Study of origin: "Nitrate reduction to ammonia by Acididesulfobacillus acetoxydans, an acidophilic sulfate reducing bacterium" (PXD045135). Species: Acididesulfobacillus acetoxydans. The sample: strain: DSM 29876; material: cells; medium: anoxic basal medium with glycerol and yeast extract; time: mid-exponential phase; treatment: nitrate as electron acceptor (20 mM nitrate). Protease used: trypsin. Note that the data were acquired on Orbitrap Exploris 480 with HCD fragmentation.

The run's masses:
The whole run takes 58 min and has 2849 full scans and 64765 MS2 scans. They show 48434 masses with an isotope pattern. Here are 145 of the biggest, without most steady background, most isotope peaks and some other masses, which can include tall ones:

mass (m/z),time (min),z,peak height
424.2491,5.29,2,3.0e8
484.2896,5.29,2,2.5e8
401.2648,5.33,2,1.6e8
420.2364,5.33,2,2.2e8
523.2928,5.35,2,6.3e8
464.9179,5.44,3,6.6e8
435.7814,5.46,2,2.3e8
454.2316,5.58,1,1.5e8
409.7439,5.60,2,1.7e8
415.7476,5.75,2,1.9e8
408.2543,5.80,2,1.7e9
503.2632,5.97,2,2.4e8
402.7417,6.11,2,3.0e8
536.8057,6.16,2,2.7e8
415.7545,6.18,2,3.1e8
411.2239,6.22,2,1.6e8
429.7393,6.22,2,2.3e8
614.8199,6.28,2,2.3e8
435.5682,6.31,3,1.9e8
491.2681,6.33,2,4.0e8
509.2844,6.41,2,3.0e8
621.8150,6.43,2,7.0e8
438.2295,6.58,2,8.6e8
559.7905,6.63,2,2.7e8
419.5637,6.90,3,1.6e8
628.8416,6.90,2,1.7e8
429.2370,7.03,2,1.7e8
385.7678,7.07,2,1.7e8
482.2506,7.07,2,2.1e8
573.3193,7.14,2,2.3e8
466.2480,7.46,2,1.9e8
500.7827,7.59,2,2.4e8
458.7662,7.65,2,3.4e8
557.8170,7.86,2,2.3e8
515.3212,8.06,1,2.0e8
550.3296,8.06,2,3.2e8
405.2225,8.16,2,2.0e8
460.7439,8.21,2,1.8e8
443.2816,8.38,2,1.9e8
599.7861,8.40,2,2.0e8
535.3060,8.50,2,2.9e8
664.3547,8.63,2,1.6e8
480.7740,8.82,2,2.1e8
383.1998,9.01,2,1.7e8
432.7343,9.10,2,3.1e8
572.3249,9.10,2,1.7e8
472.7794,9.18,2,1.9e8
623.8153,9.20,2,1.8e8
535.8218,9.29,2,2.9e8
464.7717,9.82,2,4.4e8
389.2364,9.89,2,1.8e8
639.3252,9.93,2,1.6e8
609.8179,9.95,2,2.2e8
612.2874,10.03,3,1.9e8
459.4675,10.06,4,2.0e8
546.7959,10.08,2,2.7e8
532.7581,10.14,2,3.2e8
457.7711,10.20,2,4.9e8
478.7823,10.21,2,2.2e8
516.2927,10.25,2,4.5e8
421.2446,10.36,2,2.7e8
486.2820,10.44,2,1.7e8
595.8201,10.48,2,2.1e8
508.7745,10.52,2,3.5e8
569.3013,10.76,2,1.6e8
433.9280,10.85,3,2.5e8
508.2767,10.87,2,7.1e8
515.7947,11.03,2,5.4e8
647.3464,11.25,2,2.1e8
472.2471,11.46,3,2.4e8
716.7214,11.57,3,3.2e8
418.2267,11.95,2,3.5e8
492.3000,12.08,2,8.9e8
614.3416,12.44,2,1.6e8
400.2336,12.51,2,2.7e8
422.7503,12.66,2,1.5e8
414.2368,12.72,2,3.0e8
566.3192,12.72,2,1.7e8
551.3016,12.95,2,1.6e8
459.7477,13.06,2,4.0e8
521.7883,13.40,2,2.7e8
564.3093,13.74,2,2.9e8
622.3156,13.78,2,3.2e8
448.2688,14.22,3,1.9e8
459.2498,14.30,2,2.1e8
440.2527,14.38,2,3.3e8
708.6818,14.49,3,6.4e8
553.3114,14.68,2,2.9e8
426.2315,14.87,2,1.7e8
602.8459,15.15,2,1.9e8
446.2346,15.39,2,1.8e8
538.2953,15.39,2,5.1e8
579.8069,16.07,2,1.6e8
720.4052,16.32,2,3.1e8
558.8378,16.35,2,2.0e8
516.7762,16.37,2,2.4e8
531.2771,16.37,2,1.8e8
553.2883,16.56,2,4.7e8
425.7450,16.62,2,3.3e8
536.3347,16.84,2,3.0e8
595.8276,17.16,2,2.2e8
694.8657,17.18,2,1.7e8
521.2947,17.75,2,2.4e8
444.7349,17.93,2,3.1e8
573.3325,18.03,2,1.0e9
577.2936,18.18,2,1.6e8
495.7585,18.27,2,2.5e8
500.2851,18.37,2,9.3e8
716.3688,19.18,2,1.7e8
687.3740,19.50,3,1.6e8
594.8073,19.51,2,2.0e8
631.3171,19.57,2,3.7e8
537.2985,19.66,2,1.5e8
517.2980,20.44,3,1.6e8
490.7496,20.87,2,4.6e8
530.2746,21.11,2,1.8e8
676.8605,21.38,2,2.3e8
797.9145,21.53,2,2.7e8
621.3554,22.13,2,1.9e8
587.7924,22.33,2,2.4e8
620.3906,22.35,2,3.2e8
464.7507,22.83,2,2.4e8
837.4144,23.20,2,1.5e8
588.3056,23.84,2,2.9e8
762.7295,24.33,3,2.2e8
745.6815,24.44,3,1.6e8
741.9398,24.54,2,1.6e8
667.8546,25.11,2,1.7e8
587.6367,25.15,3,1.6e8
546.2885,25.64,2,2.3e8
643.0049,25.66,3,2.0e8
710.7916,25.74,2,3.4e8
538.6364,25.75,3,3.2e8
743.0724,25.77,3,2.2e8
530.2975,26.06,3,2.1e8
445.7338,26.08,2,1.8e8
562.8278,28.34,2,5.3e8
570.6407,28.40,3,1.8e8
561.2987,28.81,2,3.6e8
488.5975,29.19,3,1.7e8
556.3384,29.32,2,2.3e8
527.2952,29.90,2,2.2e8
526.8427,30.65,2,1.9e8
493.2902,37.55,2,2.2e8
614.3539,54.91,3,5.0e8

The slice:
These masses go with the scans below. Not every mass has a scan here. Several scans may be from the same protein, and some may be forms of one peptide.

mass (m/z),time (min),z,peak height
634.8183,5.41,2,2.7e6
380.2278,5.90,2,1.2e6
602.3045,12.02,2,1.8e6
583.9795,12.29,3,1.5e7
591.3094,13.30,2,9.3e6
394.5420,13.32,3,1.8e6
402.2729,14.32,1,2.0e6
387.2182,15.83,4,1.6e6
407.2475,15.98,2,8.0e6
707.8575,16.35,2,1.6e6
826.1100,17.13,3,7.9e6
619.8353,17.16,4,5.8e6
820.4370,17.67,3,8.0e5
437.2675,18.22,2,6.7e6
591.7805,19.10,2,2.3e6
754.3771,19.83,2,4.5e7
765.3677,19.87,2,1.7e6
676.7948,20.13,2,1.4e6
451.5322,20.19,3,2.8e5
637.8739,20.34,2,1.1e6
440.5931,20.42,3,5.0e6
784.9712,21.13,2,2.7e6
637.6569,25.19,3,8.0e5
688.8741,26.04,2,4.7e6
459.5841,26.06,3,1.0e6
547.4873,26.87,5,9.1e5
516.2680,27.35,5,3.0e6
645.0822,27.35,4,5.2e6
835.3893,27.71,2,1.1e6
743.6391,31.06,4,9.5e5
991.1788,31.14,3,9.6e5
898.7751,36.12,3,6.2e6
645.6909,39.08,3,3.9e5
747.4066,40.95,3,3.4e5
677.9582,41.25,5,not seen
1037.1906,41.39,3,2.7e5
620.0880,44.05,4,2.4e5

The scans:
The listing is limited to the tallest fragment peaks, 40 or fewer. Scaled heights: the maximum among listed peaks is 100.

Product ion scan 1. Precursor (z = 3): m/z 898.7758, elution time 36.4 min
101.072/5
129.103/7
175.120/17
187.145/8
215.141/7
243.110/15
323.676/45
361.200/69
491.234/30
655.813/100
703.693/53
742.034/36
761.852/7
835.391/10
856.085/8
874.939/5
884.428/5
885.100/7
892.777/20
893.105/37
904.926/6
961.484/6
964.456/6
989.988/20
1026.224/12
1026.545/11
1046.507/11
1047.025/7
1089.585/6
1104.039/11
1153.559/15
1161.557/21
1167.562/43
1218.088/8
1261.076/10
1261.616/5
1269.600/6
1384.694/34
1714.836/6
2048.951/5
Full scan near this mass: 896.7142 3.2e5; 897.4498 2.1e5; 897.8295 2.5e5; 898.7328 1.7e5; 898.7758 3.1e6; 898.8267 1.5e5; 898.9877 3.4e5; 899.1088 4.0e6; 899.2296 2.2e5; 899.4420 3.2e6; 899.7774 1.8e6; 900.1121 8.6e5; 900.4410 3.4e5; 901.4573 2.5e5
Candidate sequences:
1) GANLDDLGLRFPDLSEGYDREWR - fairly confident
From: Purine nucleoside phosphorylase (DEACI_2543, A0A8S0W8U4)
Fragment matches: 175.120 -> y(1), 361.200 -> y(2), 323.676 -> y(4)²⁺, 491.234 -> y(7)²⁺, 655.813 -> y(10)²⁺, 761.852 -> y(12)²⁺, 835.391 -> y(13)²⁺, 856.085 -> y(21)³⁺, 243.110 -> b(3), 1384.694 -> b(13), 2048.951 -> b(19), 1167.562 -> b(21)²⁺, 904.926 -> y(14)-NH3²⁺, 989.988 -> y(16)-NH3²⁺, 1104.039 -> y(18)-NH3²⁺, 1161.557 -> y(19)-NH3²⁺, 1218.088 -> y(20)-NH3²⁺, 101.072 -> a(2), 892.777 -> precursor-H2O³⁺, 893.105 -> precursor-NH3³⁺

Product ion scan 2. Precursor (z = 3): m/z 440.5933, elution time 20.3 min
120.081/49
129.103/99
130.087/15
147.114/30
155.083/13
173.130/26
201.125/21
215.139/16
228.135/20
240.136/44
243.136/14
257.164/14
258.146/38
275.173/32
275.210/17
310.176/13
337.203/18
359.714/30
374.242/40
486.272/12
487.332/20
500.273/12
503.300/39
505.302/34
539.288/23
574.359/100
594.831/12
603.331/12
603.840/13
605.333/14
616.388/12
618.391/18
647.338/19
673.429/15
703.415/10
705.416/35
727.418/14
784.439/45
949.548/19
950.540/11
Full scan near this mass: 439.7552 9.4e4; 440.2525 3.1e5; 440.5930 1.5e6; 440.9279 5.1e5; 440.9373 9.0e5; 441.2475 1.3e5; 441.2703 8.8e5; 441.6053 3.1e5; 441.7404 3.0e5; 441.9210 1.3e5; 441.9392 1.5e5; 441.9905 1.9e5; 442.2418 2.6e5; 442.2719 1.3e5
Candidate sequences:
1) IEKEFVSLVQK - confident
From: Purine nucleoside phosphorylase (DEACI_2543, A0A8S0W8U4)
Fragment matches: 147.114 -> y(1), 275.173 -> y(2), 374.242 -> y(3), 487.332 -> y(4), 574.359 -> y(5), 673.429 -> y(6), 949.548 -> y(8), 603.840 -> y(10)²⁺, 243.136 -> b(2), 500.273 -> b(4), 647.338 -> b(5), 129.103 -> y(1)-H2O, 130.087 -> y(1)-NH3, 257.164 -> y(2)-H2O, 258.146 -> y(2)-NH3, 215.139 -> a(2), 173.130 -> int SL-CO, 201.125 -> int SL, 228.135 -> int VQ, 120.081 -> immonium F
Likely also present: KNIFISLTEKK, charge 3, m/z 440.94; its peaks: 275.210 -> y(2), 503.300 -> b(4), 505.302 -> y(4), 616.388 -> b(5), 703.415 -> b(6), 705.416 -> y(6)

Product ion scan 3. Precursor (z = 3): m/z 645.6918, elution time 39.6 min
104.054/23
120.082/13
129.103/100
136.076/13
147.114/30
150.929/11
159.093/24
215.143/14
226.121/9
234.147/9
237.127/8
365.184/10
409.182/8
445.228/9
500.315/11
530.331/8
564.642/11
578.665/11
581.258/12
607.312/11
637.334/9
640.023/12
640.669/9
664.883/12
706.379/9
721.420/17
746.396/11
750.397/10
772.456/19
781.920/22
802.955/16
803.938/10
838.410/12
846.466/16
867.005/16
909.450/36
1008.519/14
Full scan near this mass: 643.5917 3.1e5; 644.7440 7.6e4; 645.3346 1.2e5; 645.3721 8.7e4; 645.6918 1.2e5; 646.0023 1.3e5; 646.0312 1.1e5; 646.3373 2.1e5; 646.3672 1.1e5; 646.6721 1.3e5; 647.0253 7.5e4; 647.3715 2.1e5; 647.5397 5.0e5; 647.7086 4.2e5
Candidate sequences:
1) SDKYLVDDVKEIVNAVK - confident
From: Multiple sugar-binding periplasmic receptor ChvE (DEACI_0417, A0A8S0WW24)
Fragment matches: 147.114 -> y(1), 530.331 -> y(5), 772.456 -> y(7), 500.315 -> y(9)²⁺, 664.883 -> y(12)²⁺, 721.420 -> y(13)²⁺, 802.955 -> y(14)²⁺, 867.005 -> y(15)²⁺, 607.312 -> b(5), 706.379 -> b(6), 129.103 -> y(1)-H2O, 640.023 -> precursor-NH3³⁺, 136.076 -> immonium Y

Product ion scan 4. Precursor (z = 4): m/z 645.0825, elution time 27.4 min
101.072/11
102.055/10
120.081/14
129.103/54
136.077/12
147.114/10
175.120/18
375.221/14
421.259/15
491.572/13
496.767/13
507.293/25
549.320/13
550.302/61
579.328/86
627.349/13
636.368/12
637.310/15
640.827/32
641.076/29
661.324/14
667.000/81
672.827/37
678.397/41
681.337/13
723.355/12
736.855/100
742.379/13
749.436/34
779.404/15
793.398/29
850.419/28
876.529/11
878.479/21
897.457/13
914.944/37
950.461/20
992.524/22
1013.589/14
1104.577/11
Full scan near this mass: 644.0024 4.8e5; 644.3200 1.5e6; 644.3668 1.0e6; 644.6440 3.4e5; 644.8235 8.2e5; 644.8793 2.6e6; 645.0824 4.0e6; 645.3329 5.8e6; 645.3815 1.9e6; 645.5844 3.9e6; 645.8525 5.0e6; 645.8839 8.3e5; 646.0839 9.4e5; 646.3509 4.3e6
Candidate sequences:
1) PIRPDERDYMAQINEAKEFVR - confident
From: Purine nucleoside phosphorylase (DEACI_2543, A0A8S0W8U4)
Fragment matches: 175.120 -> y(1), 421.259 -> y(3), 550.302 -> y(4), 678.397 -> y(5), 749.436 -> y(6), 375.221 -> y(6)²⁺, 878.479 -> y(7), 992.524 -> y(8), 496.767 -> y(8)²⁺, 667.000 -> y(16)³⁺, 579.328 -> b(5), 637.310 -> b(10)²⁺, 672.827 -> b(11)²⁺, 736.855 -> b(12)²⁺, 491.572 -> b(12)³⁺, 793.398 -> b(13)²⁺, 850.419 -> b(14)²⁺, 914.944 -> b(15)²⁺, 950.461 -> b(16)²⁺, 640.827 -> precursor-NH3⁴⁺, 101.072 -> immonium Q, 102.055 -> immonium E, 120.081 -> immonium F, 136.077 -> immonium Y, 641.076 -> precursor-NH3⁴⁺ iso1

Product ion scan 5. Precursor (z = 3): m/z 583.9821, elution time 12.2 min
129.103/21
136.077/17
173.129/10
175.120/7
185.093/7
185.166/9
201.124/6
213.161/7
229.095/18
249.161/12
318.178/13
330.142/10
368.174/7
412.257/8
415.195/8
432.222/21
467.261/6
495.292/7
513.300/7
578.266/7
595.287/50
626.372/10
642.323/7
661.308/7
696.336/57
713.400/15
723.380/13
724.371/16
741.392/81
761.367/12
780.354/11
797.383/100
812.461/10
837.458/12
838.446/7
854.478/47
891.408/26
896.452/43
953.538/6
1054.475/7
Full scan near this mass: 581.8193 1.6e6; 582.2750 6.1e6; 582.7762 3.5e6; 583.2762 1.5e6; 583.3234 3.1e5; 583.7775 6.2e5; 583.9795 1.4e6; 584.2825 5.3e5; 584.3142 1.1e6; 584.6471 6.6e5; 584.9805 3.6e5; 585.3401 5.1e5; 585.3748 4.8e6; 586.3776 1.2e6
Candidate sequences:
1) NNTKPSVIVTTYNNGK - confident
From: Multiple sugar-binding periplasmic receptor ChvE (DEACI_0417, A0A8S0WW24)
Fragment matches: 318.178 -> y(3), 432.222 -> y(4), 595.287 -> y(5), 696.336 -> y(6), 797.383 -> y(7), 896.452 -> y(8), 229.095 -> b(2), 330.142 -> b(3), 642.323 -> b(6), 741.392 -> b(7), 854.478 -> b(8), 953.538 -> b(9), 129.103 -> y(1)-H2O, 415.195 -> y(4)-NH3, 780.354 -> y(7)-NH3, 723.380 -> b(7)-H2O, 724.371 -> b(7)-NH3, 837.458 -> b(8)-NH3, 713.400 -> a(7), 173.129 -> int VT-CO, 185.093 -> int PS, 185.166 -> int VI-CO, 201.124 -> int VT, 213.161 -> int VI, 412.257 -> int KPSV, 136.077 -> immonium Y

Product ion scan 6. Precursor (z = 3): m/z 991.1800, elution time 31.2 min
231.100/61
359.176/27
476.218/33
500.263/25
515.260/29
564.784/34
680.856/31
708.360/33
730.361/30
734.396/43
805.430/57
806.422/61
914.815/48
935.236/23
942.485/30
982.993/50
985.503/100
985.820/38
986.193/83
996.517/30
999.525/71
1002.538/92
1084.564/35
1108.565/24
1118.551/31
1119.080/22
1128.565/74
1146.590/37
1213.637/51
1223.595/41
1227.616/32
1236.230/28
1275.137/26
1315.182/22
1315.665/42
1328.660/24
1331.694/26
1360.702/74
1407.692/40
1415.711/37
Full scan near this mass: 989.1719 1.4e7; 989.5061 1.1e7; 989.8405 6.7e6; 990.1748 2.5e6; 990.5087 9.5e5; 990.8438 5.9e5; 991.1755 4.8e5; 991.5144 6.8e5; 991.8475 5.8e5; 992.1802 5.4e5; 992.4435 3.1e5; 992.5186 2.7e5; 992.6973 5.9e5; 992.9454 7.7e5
Candidate sequences:
1) TEIPYREIPNFPVSTVEGHAGQAVFGR - fairly confident
From: Purine nucleoside phosphorylase (DEACI_2543, A0A8S0W8U4)
Fragment matches: 734.396 -> y(7), 805.430 -> y(8), 942.485 -> y(9), 999.525 -> y(10), 500.263 -> y(10)²⁺, 1128.565 -> y(11), 564.784 -> y(11)²⁺, 1227.616 -> y(12), 1328.660 -> y(13), 1415.711 -> y(14), 708.360 -> y(14)²⁺, 806.422 -> y(16)²⁺, 985.503 -> y(19)²⁺, 231.100 -> b(2), 1002.538 -> b(8), 1213.637 -> b(10), 1360.702 -> b(11), 680.856 -> b(11)²⁺, 359.176 -> int PNF

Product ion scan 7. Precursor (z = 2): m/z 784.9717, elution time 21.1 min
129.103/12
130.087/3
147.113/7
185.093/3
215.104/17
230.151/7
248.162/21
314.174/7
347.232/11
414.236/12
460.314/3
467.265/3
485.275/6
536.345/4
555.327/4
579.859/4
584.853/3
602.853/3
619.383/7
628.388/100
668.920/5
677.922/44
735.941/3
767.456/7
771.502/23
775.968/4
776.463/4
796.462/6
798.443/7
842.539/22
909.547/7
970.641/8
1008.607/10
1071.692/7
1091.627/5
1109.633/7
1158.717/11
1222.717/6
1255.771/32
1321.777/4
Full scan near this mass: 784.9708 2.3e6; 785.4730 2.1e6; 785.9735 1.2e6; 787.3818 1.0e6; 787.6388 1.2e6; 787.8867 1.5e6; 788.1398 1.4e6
Candidate sequences:
1) VDVPSTKAPLTIVTK - confident
From: Multiple sugar-binding periplasmic receptor ChvE (DEACI_0417, A0A8S0WW24)
Fragment matches: 147.113 -> y(1), 248.162 -> y(2), 347.232 -> y(3), 460.314 -> y(4), 771.502 -> y(7), 842.539 -> y(8), 970.641 -> y(9), 1071.692 -> y(10), 536.345 -> y(10)²⁺, 1158.717 -> y(11), 579.859 -> y(11)²⁺, 1255.771 -> y(12), 628.388 -> y(12)²⁺, 677.922 -> y(13)²⁺, 215.104 -> b(2), 314.174 -> b(3), 798.443 -> b(8), 1109.633 -> b(11), 1222.717 -> b(12), 1321.777 -> b(13), 129.103 -> y(1)-H2O, 130.087 -> y(1)-NH3, 230.151 -> y(2)-H2O, 619.383 -> y(12)-H2O²⁺, 668.920 -> y(13)-H2O²⁺, 1091.627 -> b(11)-H2O, 602.853 -> b(12)-H2O²⁺, 775.968 -> precursor-H2O²⁺, 776.463 -> precursor-NH3²⁺, 185.093 -> int PS, 414.236 -> int PSTK, 485.275 -> int PSTKA

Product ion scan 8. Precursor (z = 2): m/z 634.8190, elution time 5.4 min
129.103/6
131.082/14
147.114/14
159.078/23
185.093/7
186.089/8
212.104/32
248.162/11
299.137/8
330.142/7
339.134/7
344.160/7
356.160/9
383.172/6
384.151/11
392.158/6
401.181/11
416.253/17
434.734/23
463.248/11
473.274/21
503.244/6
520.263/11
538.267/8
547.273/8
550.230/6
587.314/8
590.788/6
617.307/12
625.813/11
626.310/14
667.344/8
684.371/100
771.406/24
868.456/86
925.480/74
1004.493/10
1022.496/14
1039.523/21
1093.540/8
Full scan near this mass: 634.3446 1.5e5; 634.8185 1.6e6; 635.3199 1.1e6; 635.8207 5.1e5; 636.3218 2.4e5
Candidate sequences:
1) ASANGPSPNGPATK - confident
From: Multiple sugar-binding periplasmic receptor ChvE (DEACI_0417, A0A8S0WW24)
Fragment matches: 147.114 -> y(1), 248.162 -> y(2), 416.253 -> y(4), 473.274 -> y(5), 587.314 -> y(6), 684.371 -> y(7), 771.406 -> y(8), 868.456 -> y(9), 434.734 -> y(9)²⁺, 925.480 -> y(10), 463.248 -> y(10)²⁺, 1039.523 -> y(11), 520.263 -> y(11)²⁺, 159.078 -> b(2), 344.160 -> b(4), 401.181 -> b(5), 129.103 -> y(1)-H2O, 667.344 -> y(7)-NH3, 1022.496 -> y(11)-NH3, 1093.540 -> y(12)-NH3, 547.273 -> y(12)-NH3²⁺, 590.788 -> y(13)-NH3²⁺, 212.104 -> b(3)-H2O, 383.172 -> b(5)-H2O, 384.151 -> b(5)-NH3, 131.082 -> a(2), 625.813 -> precursor-H2O²⁺, 626.310 -> precursor-NH3²⁺, 185.093 -> int PS, 186.089 -> int AN, 299.137 -> int SPN, 330.142 -> int SANG, 356.160 -> int NGPS, 538.267 -> int PNGPAT

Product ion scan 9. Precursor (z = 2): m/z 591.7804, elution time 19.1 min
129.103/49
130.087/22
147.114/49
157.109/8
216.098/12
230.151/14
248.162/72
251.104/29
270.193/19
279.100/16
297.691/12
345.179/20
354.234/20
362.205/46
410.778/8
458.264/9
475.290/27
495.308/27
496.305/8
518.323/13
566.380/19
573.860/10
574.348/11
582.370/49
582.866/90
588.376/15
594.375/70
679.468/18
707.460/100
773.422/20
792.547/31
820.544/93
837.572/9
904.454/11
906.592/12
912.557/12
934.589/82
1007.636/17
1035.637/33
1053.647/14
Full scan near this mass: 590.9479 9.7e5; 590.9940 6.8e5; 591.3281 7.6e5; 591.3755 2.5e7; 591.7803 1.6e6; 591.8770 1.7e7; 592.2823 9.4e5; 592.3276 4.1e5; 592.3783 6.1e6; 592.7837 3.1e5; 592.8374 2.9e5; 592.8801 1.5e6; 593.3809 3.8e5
Candidate sequences:
1) DYMAQINEAK - fairly confident
From: Purine nucleoside phosphorylase (DEACI_2543, A0A8S0W8U4)
Fragment matches: 147.114 -> y(1), 773.422 -> y(7), 904.454 -> y(8), 279.100 -> b(2), 129.103 -> y(1)-H2O, 130.087 -> y(1)-NH3, 251.104 -> a(2)
Likely also present: RLPQVLLNTK, charge 2, m/z 591.37; its peaks: 248.162 -> y(2), 270.193 -> b(2), 362.205 -> y(3), 475.290 -> y(4), 594.375 -> b(5), 707.460 -> b(6), 820.544 -> b(7), 912.557 -> y(8), 934.589 -> b(8), 1035.637 -> b(9)

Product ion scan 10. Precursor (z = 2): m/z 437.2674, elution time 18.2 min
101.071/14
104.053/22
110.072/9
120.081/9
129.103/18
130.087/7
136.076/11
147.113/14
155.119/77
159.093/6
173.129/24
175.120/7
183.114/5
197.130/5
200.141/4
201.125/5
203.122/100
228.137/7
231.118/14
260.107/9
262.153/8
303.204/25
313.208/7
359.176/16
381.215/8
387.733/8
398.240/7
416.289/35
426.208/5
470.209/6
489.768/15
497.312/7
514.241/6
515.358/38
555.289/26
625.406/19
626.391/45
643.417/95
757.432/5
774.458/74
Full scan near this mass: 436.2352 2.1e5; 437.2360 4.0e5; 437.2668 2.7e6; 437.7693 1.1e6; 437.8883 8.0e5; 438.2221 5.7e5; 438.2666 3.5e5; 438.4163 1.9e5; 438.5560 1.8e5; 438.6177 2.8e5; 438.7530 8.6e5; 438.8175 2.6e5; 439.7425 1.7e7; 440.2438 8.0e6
Candidate sequences:
1) VMQVLGVK - confident
From: Purine nucleoside phosphorylase (DEACI_2543, A0A8S0W8U4)
Fragment matches: 147.113 -> y(1), 303.204 -> y(3), 416.289 -> y(4), 515.358 -> y(5), 643.417 -> y(6), 774.458 -> y(7), 387.733 -> y(7)²⁺, 231.118 -> b(2), 359.176 -> b(3), 129.103 -> y(1)-H2O, 130.087 -> y(1)-NH3, 626.391 -> y(6)-NH3, 757.432 -> y(7)-NH3, 203.122 -> a(2), 200.141 -> int QV-CO, 228.137 -> int QV, 260.107 -> int MQ, 398.240 -> int QVLG, 101.071 -> immonium Q, 104.053 -> immonium M

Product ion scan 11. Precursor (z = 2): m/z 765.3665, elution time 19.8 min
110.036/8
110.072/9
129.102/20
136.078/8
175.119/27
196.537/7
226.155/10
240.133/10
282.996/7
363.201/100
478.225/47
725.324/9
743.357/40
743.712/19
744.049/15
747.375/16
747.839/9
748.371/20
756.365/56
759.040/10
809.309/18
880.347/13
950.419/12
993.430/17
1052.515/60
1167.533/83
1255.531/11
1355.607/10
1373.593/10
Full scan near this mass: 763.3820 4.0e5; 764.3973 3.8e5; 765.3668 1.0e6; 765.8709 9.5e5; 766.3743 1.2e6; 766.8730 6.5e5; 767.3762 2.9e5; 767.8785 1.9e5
Candidate sequences: no peptide assigned

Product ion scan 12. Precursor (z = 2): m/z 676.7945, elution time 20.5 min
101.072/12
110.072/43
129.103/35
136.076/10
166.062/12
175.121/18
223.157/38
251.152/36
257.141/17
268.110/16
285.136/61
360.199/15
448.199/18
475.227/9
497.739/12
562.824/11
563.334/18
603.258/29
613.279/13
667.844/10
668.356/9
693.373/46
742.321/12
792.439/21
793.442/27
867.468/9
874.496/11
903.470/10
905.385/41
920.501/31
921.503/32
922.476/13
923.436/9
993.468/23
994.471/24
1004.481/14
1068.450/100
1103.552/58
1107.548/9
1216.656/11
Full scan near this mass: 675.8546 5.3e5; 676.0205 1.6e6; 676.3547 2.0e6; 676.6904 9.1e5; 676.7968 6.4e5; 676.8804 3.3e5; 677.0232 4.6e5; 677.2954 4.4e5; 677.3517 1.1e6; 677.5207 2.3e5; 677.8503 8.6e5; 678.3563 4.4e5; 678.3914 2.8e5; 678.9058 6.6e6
Candidate sequences:
1) FHYYEGYSMR - confident
From: Purine nucleoside phosphorylase (DEACI_2543, A0A8S0W8U4)
Fragment matches: 175.121 -> y(1), 613.279 -> y(5), 742.321 -> y(6), 905.385 -> y(7), 1068.450 -> y(8), 603.258 -> y(9)²⁺, 285.136 -> b(2), 448.199 -> b(3), 257.141 -> a(2), 110.072 -> immonium H, 136.076 -> immonium Y
Likely also present: KTAATDGYNAIQVGFGEKR, charge 3, m/z 676.02; its peaks: 693.373 -> y(6), 792.439 -> y(7), 920.501 -> y(8), 993.468 -> b(10)

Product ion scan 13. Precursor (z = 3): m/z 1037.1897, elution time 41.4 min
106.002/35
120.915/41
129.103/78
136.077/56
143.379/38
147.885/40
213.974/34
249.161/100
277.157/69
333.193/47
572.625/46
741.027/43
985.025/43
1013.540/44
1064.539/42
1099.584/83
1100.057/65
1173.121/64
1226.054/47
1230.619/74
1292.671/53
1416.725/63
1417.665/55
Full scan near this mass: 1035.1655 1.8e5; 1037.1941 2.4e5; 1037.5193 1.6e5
Candidate sequences:
1) IYSTGQDFTQASLQYILDGKQSMTVWK picked at isotope +1 - doubtful
2) IYSTGQDFTQASLQ(deam)YILDGKQSMTVWK - doubtful
3) IYSTGQDFTQ(deam)ASLQYILDGKQSMTVWK - doubtful
The extra dalton could be deamidation or an isotope peak.
From: Multiple sugar-binding periplasmic receptor ChvE (DEACI_0417, A0A8S0WW24), if the peptide is right
Fragment matches, taking the likeliest candidate: 333.193 -> y(2), 1064.539 -> y(9), 1292.671 -> y(11), 1416.725 -> y(25)²⁺, 277.157 -> b(2), 129.103 -> y(1)-H2O, 249.161 -> a(2), 136.077 -> immonium Y

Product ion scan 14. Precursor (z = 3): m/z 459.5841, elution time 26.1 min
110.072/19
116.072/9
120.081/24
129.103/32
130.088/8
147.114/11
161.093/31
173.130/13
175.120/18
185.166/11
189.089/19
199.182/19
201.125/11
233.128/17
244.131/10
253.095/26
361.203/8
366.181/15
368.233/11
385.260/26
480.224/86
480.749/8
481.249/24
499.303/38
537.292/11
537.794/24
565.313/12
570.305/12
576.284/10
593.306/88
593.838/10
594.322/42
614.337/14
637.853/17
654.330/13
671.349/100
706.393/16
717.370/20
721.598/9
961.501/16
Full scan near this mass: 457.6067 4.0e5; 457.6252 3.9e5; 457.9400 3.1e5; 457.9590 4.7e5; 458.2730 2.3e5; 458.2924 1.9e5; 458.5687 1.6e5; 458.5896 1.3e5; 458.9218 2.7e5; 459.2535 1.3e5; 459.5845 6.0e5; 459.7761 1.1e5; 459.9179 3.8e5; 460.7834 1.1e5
Candidate sequences:
1) DHINLLGDNPLR - confident
From: Purine nucleoside phosphorylase (DEACI_2543, A0A8S0W8U4)
Fragment matches: 175.120 -> y(1), 385.260 -> y(3), 499.303 -> y(4), 614.337 -> y(5), 671.349 -> y(6), 253.095 -> b(2), 366.181 -> b(3), 480.224 -> b(4), 593.306 -> b(5), 706.393 -> b(6), 368.233 -> y(3)-NH3, 654.330 -> y(6)-NH3, 576.284 -> b(5)-NH3, 565.313 -> a(5), 110.072 -> immonium H

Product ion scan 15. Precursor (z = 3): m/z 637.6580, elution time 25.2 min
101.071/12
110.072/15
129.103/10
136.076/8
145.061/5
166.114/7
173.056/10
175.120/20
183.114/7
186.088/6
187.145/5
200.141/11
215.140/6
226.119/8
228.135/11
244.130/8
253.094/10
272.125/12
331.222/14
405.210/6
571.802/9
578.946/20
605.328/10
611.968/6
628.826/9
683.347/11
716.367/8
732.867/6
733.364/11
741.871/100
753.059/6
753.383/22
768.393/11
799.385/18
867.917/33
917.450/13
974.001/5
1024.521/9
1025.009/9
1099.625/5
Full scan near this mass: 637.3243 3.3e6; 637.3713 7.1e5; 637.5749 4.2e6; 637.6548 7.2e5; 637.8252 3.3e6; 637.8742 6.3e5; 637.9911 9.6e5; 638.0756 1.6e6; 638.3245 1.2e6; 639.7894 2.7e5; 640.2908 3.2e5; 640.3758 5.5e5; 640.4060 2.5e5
Candidate sequences:
1) ANAESVINSSGLYTVSNGK - fairly confident
From: Multiple sugar-binding periplasmic receptor ChvE (DEACI_0417, A0A8S0WW24)
Fragment matches: 405.210 -> y(4), 605.328 -> y(6), 768.393 -> y(7), 186.088 -> b(2), 129.103 -> y(1)-H2O, 244.130 -> y(5)-NH3²⁺, 136.076 -> immonium Y

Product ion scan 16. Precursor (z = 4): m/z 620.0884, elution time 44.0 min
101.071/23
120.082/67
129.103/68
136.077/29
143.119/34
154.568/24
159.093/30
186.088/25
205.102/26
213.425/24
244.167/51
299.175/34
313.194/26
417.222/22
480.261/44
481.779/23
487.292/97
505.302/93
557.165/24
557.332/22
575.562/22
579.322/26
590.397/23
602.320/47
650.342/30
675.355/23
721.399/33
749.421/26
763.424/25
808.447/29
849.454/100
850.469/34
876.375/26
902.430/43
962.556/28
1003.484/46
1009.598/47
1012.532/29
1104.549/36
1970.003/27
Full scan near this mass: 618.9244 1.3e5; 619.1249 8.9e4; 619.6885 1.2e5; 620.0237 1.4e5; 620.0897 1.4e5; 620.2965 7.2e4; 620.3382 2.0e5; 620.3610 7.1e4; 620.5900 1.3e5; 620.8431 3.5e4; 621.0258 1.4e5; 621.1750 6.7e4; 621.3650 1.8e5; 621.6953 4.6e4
Candidate sequences:
1) LSHAQLAQIIGQITTNWDPATAK - fairly confident
From: Multiple sugar-binding periplasmic receptor ChvE (DEACI_0417, A0A8S0WW24)
Fragment matches: 487.292 -> y(5), 602.320 -> y(6), 902.430 -> y(8), 1003.484 -> y(9), 1104.549 -> y(10), 721.399 -> b(7), 849.454 -> b(8), 962.556 -> b(9), 481.779 -> b(9)²⁺, 129.103 -> y(1)-H2O, 299.175 -> int IGQ, 101.071 -> immonium Q, 159.093 -> immonium W

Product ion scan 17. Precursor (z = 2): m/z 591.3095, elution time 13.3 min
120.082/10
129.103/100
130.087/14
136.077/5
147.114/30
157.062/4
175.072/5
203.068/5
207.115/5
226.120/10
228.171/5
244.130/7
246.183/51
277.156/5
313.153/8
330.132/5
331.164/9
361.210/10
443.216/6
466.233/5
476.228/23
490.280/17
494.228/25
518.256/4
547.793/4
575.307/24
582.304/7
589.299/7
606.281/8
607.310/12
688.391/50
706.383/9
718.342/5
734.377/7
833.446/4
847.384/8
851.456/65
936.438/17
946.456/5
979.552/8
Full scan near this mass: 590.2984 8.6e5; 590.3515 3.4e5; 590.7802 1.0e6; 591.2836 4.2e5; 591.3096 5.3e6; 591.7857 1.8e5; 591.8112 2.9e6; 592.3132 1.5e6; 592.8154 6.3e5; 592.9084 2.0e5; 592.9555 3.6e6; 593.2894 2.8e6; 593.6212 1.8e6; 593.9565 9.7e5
Against scan 3, this peptide measures about 753.45 Da lighter. Shared peaks include that scan's b(5), b(6) and y(1). Moved by the same mass, divided by the ion's charge: that scan's y(15)²⁺ to 490.280 (y(8)²⁺ here).
Candidate sequences:
1) SDKYLVDDVK - confident
From: Multiple sugar-binding periplasmic receptor ChvE (DEACI_0417, A0A8S0WW24)
Fragment matches: 147.114 -> y(1), 246.183 -> y(2), 361.210 -> y(3), 575.307 -> y(5), 688.391 -> y(6), 851.456 -> y(7), 979.552 -> y(8), 490.280 -> y(8)²⁺, 547.793 -> y(9)²⁺, 203.068 -> b(2), 331.164 -> b(3), 494.228 -> b(4), 607.310 -> b(5), 706.383 -> b(6), 936.438 -> b(8), 518.256 -> b(9)²⁺, 129.103 -> y(1)-H2O, 130.087 -> y(1)-NH3, 228.171 -> y(2)-H2O, 833.446 -> y(7)-H2O, 313.153 -> b(3)-H2O, 589.299 -> b(5)-H2O, 175.072 -> a(2), 466.233 -> a(4), 582.304 -> precursor-H2O²⁺, 244.130 -> int DK, 277.156 -> int YL, 330.132 -> int VDD, 443.216 -> int LVDD, 136.077 -> immonium Y

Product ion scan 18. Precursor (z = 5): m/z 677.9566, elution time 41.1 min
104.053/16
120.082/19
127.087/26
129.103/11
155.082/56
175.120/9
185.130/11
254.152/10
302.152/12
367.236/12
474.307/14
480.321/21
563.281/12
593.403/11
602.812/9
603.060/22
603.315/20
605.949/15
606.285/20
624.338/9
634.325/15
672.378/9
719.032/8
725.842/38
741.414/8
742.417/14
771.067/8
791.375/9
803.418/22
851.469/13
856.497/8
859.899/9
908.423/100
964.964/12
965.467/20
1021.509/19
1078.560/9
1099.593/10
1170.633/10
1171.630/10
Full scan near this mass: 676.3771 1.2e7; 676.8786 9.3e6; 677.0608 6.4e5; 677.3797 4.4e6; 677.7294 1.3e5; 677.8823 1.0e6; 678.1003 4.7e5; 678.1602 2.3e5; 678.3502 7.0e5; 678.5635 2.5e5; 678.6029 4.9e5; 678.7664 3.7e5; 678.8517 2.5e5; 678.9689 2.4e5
Candidate sequences:
1) LALAKSQIDMQKEYYDTLSGQMNEIRAIR - doubtful
From: Sensor histidine kinase NatK, C-terminal domain protein (DEACI_0034, A0A8S0WI48), if the peptide is right
Fragment matches: 175.120 -> y(1), 965.467 -> y(16)²⁺, 185.130 -> b(2), 480.321 -> b(5)-NH3, 104.053 -> immonium M

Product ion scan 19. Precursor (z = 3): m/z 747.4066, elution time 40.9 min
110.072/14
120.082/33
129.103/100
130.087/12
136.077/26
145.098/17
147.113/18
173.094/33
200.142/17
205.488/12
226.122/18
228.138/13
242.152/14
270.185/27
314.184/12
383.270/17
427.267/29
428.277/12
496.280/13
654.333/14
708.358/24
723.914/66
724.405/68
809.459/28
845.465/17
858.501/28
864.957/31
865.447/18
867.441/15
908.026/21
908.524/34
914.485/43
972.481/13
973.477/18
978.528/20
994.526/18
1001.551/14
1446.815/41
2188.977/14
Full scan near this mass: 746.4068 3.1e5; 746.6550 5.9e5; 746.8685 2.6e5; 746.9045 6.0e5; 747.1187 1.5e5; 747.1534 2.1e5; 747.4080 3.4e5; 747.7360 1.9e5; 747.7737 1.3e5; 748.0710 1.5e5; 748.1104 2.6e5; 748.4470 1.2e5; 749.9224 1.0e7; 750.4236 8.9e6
Candidate sequences: unknown

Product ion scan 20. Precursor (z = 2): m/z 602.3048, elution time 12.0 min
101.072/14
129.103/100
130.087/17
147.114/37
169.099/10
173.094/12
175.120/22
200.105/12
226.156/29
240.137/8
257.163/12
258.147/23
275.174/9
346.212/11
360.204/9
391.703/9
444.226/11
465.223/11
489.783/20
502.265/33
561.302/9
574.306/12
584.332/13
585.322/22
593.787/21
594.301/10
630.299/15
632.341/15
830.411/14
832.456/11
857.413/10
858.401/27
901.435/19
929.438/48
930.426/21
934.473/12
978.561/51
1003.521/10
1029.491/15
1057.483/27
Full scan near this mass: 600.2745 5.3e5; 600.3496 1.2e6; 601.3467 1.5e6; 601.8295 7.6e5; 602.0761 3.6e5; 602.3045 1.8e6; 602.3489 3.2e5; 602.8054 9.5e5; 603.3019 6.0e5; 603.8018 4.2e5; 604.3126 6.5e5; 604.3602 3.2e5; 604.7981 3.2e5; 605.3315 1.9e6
Candidate sequences:
1) AESRWPMAQK - confident
From: Multiple sugar-binding periplasmic receptor ChvE (DEACI_0417, A0A8S0WW24)
Fragment matches: 147.114 -> y(1), 275.174 -> y(2), 346.212 -> y(3), 574.306 -> y(5), 1003.521 -> y(8), 502.265 -> y(8)²⁺, 444.226 -> b(4), 630.299 -> b(5), 858.401 -> b(7), 929.438 -> b(8), 465.223 -> b(8)²⁺, 129.103 -> y(1)-H2O, 130.087 -> y(1)-NH3, 257.163 -> y(2)-H2O, 258.147 -> y(2)-NH3, 173.094 -> a(2), 830.411 -> a(7), 593.787 -> precursor-NH3²⁺, 200.105 -> int AQ, 101.072 -> immonium Q

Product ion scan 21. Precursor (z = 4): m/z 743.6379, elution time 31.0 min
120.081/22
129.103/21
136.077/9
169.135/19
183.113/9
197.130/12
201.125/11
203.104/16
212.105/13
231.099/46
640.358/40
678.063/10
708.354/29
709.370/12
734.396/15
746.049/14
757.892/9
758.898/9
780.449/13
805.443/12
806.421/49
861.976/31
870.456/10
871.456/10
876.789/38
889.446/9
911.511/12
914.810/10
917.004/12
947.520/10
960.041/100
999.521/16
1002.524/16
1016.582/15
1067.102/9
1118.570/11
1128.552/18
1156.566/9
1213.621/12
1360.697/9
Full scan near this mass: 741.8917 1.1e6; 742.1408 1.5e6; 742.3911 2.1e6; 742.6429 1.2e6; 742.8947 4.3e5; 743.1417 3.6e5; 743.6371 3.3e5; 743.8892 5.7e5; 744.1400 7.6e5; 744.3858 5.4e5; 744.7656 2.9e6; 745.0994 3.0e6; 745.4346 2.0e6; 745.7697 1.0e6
The same neutral mass as scan 6, in a different charge state and at about the same time. The peaks in common include scan 6's b(10), b(11), y(7), y(8), y(10), y(11), y(14)²⁺ and y(16)²⁺.
Candidate sequences:
1) TEIPYREIPNFPVSTVEGHAGQAVFGR - fairly confident
From: Purine nucleoside phosphorylase (DEACI_2543, A0A8S0W8U4)
Fragment matches: 734.396 -> y(7), 805.443 -> y(8), 999.521 -> y(10), 1128.552 -> y(11), 708.354 -> y(14)²⁺, 757.892 -> y(15)²⁺, 806.421 -> y(16)²⁺, 876.789 -> y(24)³⁺, 231.099 -> b(2), 889.446 -> b(7), 1002.524 -> b(8), 1213.621 -> b(10), 1360.697 -> b(11), 203.104 -> a(2), 169.135 -> int PV-CO, 183.113 -> int TV-H2O, 197.130 -> int PV, 201.125 -> int TV, 212.105 -> int PN, 120.081 -> immonium F, 136.077 -> immonium Y

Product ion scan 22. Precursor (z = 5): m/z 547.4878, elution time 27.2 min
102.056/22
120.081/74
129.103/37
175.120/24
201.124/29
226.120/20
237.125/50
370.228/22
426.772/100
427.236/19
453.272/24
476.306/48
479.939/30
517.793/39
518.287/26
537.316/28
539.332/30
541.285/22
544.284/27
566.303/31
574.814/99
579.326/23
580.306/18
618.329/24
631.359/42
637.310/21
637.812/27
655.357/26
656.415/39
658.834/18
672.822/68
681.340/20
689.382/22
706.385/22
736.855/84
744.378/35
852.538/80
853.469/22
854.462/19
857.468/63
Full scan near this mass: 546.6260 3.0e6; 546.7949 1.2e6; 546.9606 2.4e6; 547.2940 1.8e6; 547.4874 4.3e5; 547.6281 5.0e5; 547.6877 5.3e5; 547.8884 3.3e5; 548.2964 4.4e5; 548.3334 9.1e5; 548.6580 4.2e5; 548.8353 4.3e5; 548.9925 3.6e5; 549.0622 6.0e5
Relative to scan 4, the neutral mass is about 156.10 Da heavier. Shared peaks include that scan's b(5), b(10)²⁺, b(11)²⁺, b(12)²⁺ and y(1). Shifted by that mass, divided by the ion's charge: that scan's y(6)²⁺ to 453.272 (y(7)²⁺ here), y(8)²⁺ to 574.814 (y(9)²⁺ here).
Candidate sequences:
1) PIRPDERDYMAQINEAKEFVRR - fairly confident
From: Purine nucleoside phosphorylase (DEACI_2543, A0A8S0W8U4)
Fragment matches: 175.120 -> y(1), 453.272 -> y(7)²⁺, 517.793 -> y(8)²⁺, 574.814 -> y(9)²⁺, 631.359 -> y(10)²⁺, 579.326 -> b(5), 637.310 -> b(10)²⁺, 672.822 -> b(11)²⁺, 736.855 -> b(12)²⁺, 689.382 -> y(5)-NH3, 566.303 -> y(9)-NH3²⁺, 102.056 -> immonium E, 120.081 -> immonium F, 637.812 -> b(10)²⁺ iso1

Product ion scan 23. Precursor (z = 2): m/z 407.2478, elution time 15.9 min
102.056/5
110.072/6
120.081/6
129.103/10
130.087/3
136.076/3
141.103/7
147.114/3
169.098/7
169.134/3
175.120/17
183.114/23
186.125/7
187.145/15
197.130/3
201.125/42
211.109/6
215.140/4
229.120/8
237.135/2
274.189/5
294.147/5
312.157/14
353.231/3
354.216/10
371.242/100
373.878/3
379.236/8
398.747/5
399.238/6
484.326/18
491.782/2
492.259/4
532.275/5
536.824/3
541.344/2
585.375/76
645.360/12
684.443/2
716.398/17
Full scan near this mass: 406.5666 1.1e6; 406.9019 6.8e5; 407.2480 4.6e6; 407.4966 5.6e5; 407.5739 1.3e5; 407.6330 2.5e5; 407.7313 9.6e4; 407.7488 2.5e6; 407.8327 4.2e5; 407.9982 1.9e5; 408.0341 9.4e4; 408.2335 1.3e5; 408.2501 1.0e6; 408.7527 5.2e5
Candidate sequences:
1) EVTLPVR - confident
From: Purine nucleoside phosphorylase (DEACI_2543, A0A8S0W8U4)
Fragment matches: 175.120 -> y(1), 274.189 -> y(2), 371.242 -> y(3), 484.326 -> y(4), 585.375 -> y(5), 684.443 -> y(6), 229.120 -> b(2), 353.231 -> y(3)-H2O, 354.216 -> y(3)-NH3, 211.109 -> b(2)-H2O, 312.157 -> b(3)-H2O, 102.056 -> a(1), 201.125 -> a(2), 169.134 -> int PV-CO, 187.145 -> int TL-CO, 197.130 -> int PV, 215.140 -> int TL

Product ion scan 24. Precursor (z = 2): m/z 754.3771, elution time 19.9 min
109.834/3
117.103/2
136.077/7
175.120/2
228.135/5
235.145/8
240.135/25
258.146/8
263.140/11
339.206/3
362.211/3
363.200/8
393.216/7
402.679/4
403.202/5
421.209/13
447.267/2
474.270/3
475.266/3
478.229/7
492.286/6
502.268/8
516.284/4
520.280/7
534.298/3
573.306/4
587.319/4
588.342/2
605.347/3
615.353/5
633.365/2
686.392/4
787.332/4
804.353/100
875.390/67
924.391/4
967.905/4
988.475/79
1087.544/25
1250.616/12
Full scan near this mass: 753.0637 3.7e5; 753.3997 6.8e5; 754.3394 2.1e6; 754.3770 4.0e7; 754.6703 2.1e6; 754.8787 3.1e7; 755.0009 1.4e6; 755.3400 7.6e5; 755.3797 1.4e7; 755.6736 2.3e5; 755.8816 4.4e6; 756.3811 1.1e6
Candidate sequences:
1) GTVYVLAPNDDTSR - confident
From: Multiple sugar-binding periplasmic receptor ChvE (DEACI_0417, A0A8S0WW24)
Fragment matches: 175.120 -> y(1), 363.200 -> y(3), 478.229 -> y(4), 804.353 -> y(7), 402.679 -> y(7)²⁺, 875.390 -> y(8), 988.475 -> y(9), 1087.544 -> y(10), 1250.616 -> y(11), 258.146 -> b(3), 421.209 -> b(4), 520.280 -> b(5), 633.365 -> b(6), 787.332 -> y(7)-NH3, 240.135 -> b(3)-H2O, 403.202 -> b(4)-H2O, 502.268 -> b(5)-H2O, 615.353 -> b(6)-H2O, 686.392 -> b(7)-H2O, 393.216 -> a(4), 492.286 -> a(5), 235.145 -> int VY-CO, 263.140 -> int VY, 362.211 -> int VYV, 136.077 -> immonium Y

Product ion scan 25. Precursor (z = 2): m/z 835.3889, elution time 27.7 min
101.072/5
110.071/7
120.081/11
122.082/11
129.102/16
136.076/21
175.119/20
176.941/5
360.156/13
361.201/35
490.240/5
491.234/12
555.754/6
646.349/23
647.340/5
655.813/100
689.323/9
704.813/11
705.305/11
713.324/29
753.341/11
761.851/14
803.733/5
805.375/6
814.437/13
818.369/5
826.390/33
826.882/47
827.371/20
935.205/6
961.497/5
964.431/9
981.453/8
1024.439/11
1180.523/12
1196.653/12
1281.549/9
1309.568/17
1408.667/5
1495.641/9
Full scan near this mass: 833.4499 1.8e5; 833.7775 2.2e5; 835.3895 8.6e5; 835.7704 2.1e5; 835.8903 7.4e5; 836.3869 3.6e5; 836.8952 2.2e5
Compared with scan 1, this peptide measures about 1024.54 Da lighter. Recurring here: that scan's y(1), y(2), y(7)²⁺, y(10)²⁺ and y(12)²⁺. Moved by the same mass: that scan's b(13) to 360.156 (b(3) here).
Candidate sequences:
1) FPDLSEGYDREWR - confident
From: Purine nucleoside phosphorylase (DEACI_2543, A0A8S0W8U4)
Fragment matches: 175.119 -> y(1), 361.201 -> y(2), 490.240 -> y(3), 646.349 -> y(4), 981.453 -> y(7), 491.234 -> y(7)²⁺, 555.754 -> y(8)²⁺, 655.813 -> y(10)²⁺, 713.324 -> y(11)²⁺, 761.851 -> y(12)²⁺, 360.156 -> b(3), 689.323 -> b(6), 1024.439 -> b(9), 1180.523 -> b(10), 1309.568 -> b(11), 1495.641 -> b(12), 964.431 -> y(7)-NH3, 704.813 -> y(11)-NH3²⁺, 753.341 -> y(12)-NH3²⁺, 826.390 -> precursor-H2O²⁺, 826.882 -> precursor-NH3²⁺, 120.081 -> immonium F, 136.076 -> immonium Y

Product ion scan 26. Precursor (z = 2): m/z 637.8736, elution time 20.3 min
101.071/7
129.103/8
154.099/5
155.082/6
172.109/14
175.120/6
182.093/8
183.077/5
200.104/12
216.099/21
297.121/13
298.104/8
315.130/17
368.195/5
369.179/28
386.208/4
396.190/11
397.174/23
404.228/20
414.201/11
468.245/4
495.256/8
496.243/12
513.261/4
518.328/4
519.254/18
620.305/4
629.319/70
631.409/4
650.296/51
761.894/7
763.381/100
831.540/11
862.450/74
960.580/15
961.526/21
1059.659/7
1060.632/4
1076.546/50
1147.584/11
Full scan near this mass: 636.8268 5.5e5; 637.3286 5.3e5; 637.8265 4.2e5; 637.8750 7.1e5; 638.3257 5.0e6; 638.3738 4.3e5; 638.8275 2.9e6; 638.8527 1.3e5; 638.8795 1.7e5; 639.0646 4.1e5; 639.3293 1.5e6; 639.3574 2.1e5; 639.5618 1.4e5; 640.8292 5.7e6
Candidate sequences:
1) TNVESLISKGVK - fairly confident
From: Multiple sugar-binding periplasmic receptor ChvE (DEACI_0417, A0A8S0WW24)
Fragment matches: 518.328 -> y(5), 631.409 -> y(6), 831.540 -> y(8), 960.580 -> y(9), 1059.659 -> y(10), 216.099 -> b(2), 129.103 -> y(1)-H2O
Likely also present: QADVVLMDTAGR, charge 2, m/z 638.33; its peaks: 175.120 -> y(1), 200.104 -> b(2), 315.130 -> b(3), 404.228 -> y(4), 414.201 -> b(4), 519.254 -> y(5), 650.296 -> y(6), 763.381 -> y(7), 862.450 -> y(8), 961.526 -> y(9), 1076.546 -> y(10), 1147.584 -> y(11)

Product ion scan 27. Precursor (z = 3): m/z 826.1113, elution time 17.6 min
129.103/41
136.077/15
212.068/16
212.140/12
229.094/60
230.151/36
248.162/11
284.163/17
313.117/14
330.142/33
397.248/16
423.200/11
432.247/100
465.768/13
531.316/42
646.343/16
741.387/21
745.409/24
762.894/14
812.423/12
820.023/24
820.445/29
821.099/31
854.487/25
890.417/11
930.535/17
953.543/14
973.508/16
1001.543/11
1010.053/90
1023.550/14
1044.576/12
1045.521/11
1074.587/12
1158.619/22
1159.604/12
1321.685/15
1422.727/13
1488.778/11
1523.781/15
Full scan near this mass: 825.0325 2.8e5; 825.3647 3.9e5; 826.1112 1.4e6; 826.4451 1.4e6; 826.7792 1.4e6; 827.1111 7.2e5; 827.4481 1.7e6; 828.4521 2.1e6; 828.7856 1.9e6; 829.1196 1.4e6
Relative to scan 5, this peptide measures about 726.39 Da heavier. The peaks in common include scan 5's b(2), b(3), b(7), b(8) and b(9). Moved by the same mass: scan 5's y(3) to 1044.576 (y(10) here), y(4) to 1158.619 (y(11) here), y(5) to 1321.685 (y(12) here), y(6) to 1422.727 (y(13) here), y(7) to 1523.781 (y(14) here).
Candidate sequences:
1) NNTKPSVIVTTYNNGKVDVPSTK - confident
From: Multiple sugar-binding periplasmic receptor ChvE (DEACI_0417, A0A8S0WW24)
Fragment matches: 248.162 -> y(2), 432.247 -> y(4), 531.316 -> y(5), 646.343 -> y(6), 745.409 -> y(7), 930.535 -> y(9), 465.768 -> y(9)²⁺, 1044.576 -> y(10), 1158.619 -> y(11), 1321.685 -> y(12), 1422.727 -> y(13), 1523.781 -> y(14), 1010.053 -> y(19)²⁺, 229.094 -> b(2), 330.142 -> b(3), 741.387 -> b(7), 854.487 -> b(8), 953.543 -> b(9), 973.508 -> b(18)²⁺, 129.103 -> y(1)-H2O, 230.151 -> y(2)-H2O, 1001.543 -> y(19)-NH3²⁺, 212.068 -> b(2)-NH3, 313.117 -> b(3)-NH3, 820.445 -> precursor-NH3³⁺, 284.163 -> int PSV, 397.248 -> int PSVI, 136.077 -> immonium Y

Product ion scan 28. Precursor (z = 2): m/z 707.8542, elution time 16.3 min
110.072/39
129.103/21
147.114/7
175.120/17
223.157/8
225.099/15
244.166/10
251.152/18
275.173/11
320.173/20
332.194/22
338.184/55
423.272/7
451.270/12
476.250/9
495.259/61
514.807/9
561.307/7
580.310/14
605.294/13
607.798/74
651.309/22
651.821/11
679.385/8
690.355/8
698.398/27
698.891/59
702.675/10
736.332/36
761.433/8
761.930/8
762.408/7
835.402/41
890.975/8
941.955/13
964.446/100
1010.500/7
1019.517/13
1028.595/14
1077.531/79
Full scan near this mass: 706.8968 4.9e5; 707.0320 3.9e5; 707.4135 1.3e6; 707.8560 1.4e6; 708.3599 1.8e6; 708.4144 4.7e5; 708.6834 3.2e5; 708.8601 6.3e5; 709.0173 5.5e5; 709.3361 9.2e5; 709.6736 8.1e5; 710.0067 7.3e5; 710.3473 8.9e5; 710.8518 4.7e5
Candidate sequences:
1) LSHLEVMETAER - confident
From: Purine nucleoside phosphorylase (DEACI_2543, A0A8S0W8U4)
Fragment matches: 175.120 -> y(1), 476.250 -> y(4), 605.294 -> y(5), 736.332 -> y(6), 835.402 -> y(7), 964.446 -> y(8), 1077.531 -> y(9), 607.798 -> y(10)²⁺, 651.309 -> y(11)²⁺, 338.184 -> b(3), 451.270 -> b(4), 580.310 -> b(5), 679.385 -> b(6), 320.173 -> b(3)-H2O, 423.272 -> a(4), 223.157 -> int HL-CO, 225.099 -> int SH, 251.152 -> int HL, 110.072 -> immonium H

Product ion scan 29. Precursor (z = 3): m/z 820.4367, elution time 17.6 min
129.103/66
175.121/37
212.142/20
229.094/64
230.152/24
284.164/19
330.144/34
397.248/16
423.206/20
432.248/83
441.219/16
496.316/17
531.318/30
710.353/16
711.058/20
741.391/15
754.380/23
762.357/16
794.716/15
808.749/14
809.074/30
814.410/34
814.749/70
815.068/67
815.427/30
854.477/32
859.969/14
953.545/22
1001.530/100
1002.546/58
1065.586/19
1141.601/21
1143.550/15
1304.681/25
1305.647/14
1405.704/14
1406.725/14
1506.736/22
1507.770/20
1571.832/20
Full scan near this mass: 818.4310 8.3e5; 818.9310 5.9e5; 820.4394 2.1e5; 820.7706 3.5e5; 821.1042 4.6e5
Candidate sequences:
1) NNTKPSVIVTTYN(-nh3)NGKVDVPSTK - doubtful
2) NNTKPSVIVTTYNN(-nh3)GKVDVPSTK - doubtful
The doubt is over which residue is modified.
From: Multiple sugar-binding periplasmic receptor ChvE (DEACI_0417, A0A8S0WW24), if the peptide is right
Fragment matches, taking the likeliest candidate: 432.248 -> y(4), 531.318 -> y(5), 1141.601 -> y(11), 1405.704 -> y(13), 1506.736 -> y(14), 859.969 -> y(16)²⁺, 1001.530 -> y(19)²⁺, 1065.586 -> y(20)²⁺, 229.094 -> b(2), 330.144 -> b(3), 741.391 -> b(7), 854.477 -> b(8), 953.545 -> b(9), 129.103 -> y(1)-H2O, 230.152 -> y(2)-H2O, 441.219 -> b(4)-NH3, 814.749 -> precursor-NH3³⁺, 284.164 -> int PSV, 397.248 -> int PSVI, 496.316 -> int PSVIV

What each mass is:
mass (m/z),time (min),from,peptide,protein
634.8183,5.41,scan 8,ASANGPSPNGPATK,Multiple sugar-binding periplasmic receptor ChvE (A0A8S0WW24)
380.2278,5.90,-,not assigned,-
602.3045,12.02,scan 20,AESRWPMAQK,Multiple sugar-binding periplasmic receptor ChvE (A0A8S0WW24)
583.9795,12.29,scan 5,NNTKPSVIVTTYNNGK,Multiple sugar-binding periplasmic receptor ChvE (A0A8S0WW24)
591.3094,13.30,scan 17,SDKYLVDDVK,Multiple sugar-binding periplasmic receptor ChvE (A0A8S0WW24)
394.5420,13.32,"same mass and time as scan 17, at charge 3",SDKYLVDDVK,Multiple sugar-binding periplasmic receptor ChvE (A0A8S0WW24)
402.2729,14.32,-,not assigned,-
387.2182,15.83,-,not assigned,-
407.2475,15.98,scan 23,EVTLPVR,Purine nucleoside phosphorylase (A0A8S0W8U4)
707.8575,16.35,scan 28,LSHLEVMETAER,Purine nucleoside phosphorylase (A0A8S0W8U4)
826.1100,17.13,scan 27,NNTKPSVIVTTYNNGKVDVPSTK,Multiple sugar-binding periplasmic receptor ChvE (A0A8S0WW24)
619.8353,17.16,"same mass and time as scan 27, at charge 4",NNTKPSVIVTTYNNGKVDVPSTK,Multiple sugar-binding periplasmic receptor ChvE (A0A8S0WW24)
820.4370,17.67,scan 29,NNTKPSVIVTTYN(-nh3)NGKVDVPSTK (only a guess),"Multiple sugar-binding periplasmic receptor ChvE (A0A8S0WW24), if the peptide is right"
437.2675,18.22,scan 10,VMQVLGVK,Purine nucleoside phosphorylase (A0A8S0W8U4)
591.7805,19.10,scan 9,DYMAQINEAK,Purine nucleoside phosphorylase (A0A8S0W8U4)
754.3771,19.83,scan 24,GTVYVLAPNDDTSR,Multiple sugar-binding periplasmic receptor ChvE (A0A8S0WW24)
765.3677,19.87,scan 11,not assigned,-
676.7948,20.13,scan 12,FHYYEGYSMR,Purine nucleoside phosphorylase (A0A8S0W8U4)
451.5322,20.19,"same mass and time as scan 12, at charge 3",FHYYEGYSMR,Purine nucleoside phosphorylase (A0A8S0W8U4)
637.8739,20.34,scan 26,TNVESLISKGVK,Multiple sugar-binding periplasmic receptor ChvE (A0A8S0WW24)
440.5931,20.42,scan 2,IEKEFVSLVQK,Purine nucleoside phosphorylase (A0A8S0W8U4)
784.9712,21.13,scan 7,VDVPSTKAPLTIVTK,Multiple sugar-binding periplasmic receptor ChvE (A0A8S0WW24)
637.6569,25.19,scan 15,ANAESVINSSGLYTVSNGK,Multiple sugar-binding periplasmic receptor ChvE (A0A8S0WW24)
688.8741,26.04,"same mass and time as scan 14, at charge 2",DHINLLGDNPLR,Purine nucleoside phosphorylase (A0A8S0W8U4)
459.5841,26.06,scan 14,DHINLLGDNPLR,Purine nucleoside phosphorylase (A0A8S0W8U4)
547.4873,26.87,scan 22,PIRPDERDYMAQINEAKEFVRR,Purine nucleoside phosphorylase (A0A8S0W8U4)
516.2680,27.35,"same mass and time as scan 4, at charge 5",PIRPDERDYMAQINEAKEFVR,Purine nucleoside phosphorylase (A0A8S0W8U4)
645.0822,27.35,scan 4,PIRPDERDYMAQINEAKEFVR,Purine nucleoside phosphorylase (A0A8S0W8U4)
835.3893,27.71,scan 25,FPDLSEGYDREWR,Purine nucleoside phosphorylase (A0A8S0W8U4)
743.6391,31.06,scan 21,TEIPYREIPNFPVSTVEGHAGQAVFGR,Purine nucleoside phosphorylase (A0A8S0W8U4)
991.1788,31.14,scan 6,TEIPYREIPNFPVSTVEGHAGQAVFGR,Purine nucleoside phosphorylase (A0A8S0W8U4)
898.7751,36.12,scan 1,GANLDDLGLRFPDLSEGYDREWR,Purine nucleoside phosphorylase (A0A8S0W8U4)
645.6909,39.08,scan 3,SDKYLVDDVKEIVNAVK,Multiple sugar-binding periplasmic receptor ChvE (A0A8S0WW24)
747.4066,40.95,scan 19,not assigned,-
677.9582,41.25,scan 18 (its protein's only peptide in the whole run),LALAKSQIDMQKEYYDTLSGQMNEIRAIR (only a guess),"Sensor histidine kinase NatK, C-terminal domain protein (A0A8S0WI48), if the peptide is right (rests on one peptide)"
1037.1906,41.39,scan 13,IYSTGQDFTQASLQYILDGKQSMTVWK picked at isotope +1 (only a guess),"Multiple sugar-binding periplasmic receptor ChvE (A0A8S0WW24), if the peptide is right"
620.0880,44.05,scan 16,LSHAQLAQIIGQITTNWDPATAK,Multiple sugar-binding periplasmic receptor ChvE (A0A8S0WW24)

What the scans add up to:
- Scans 1, 2, 4, 6, 9, 10, 12, 14, 21, 22, 23, 25 and 28: 12 peptides of Purine nucleoside phosphorylase (DEACI_2543, A0A8S0W8U4). These scans cover residues 2-23, 50-76, 89-113, 138-172 and 252-274 of its 279 residues.
- Scans 3, 5, 7, 8, 15, 16, 17, 20, 24, 26 and 27: 11 peptides of Multiple sugar-binding periplasmic receptor ChvE (DEACI_0417, A0A8S0WW24). These scans cover residues 28-41, 56-65, 88-99, 217-239, 255-268 and 310-376 of its 381 residues. Scans 13 and 29 may belong here too.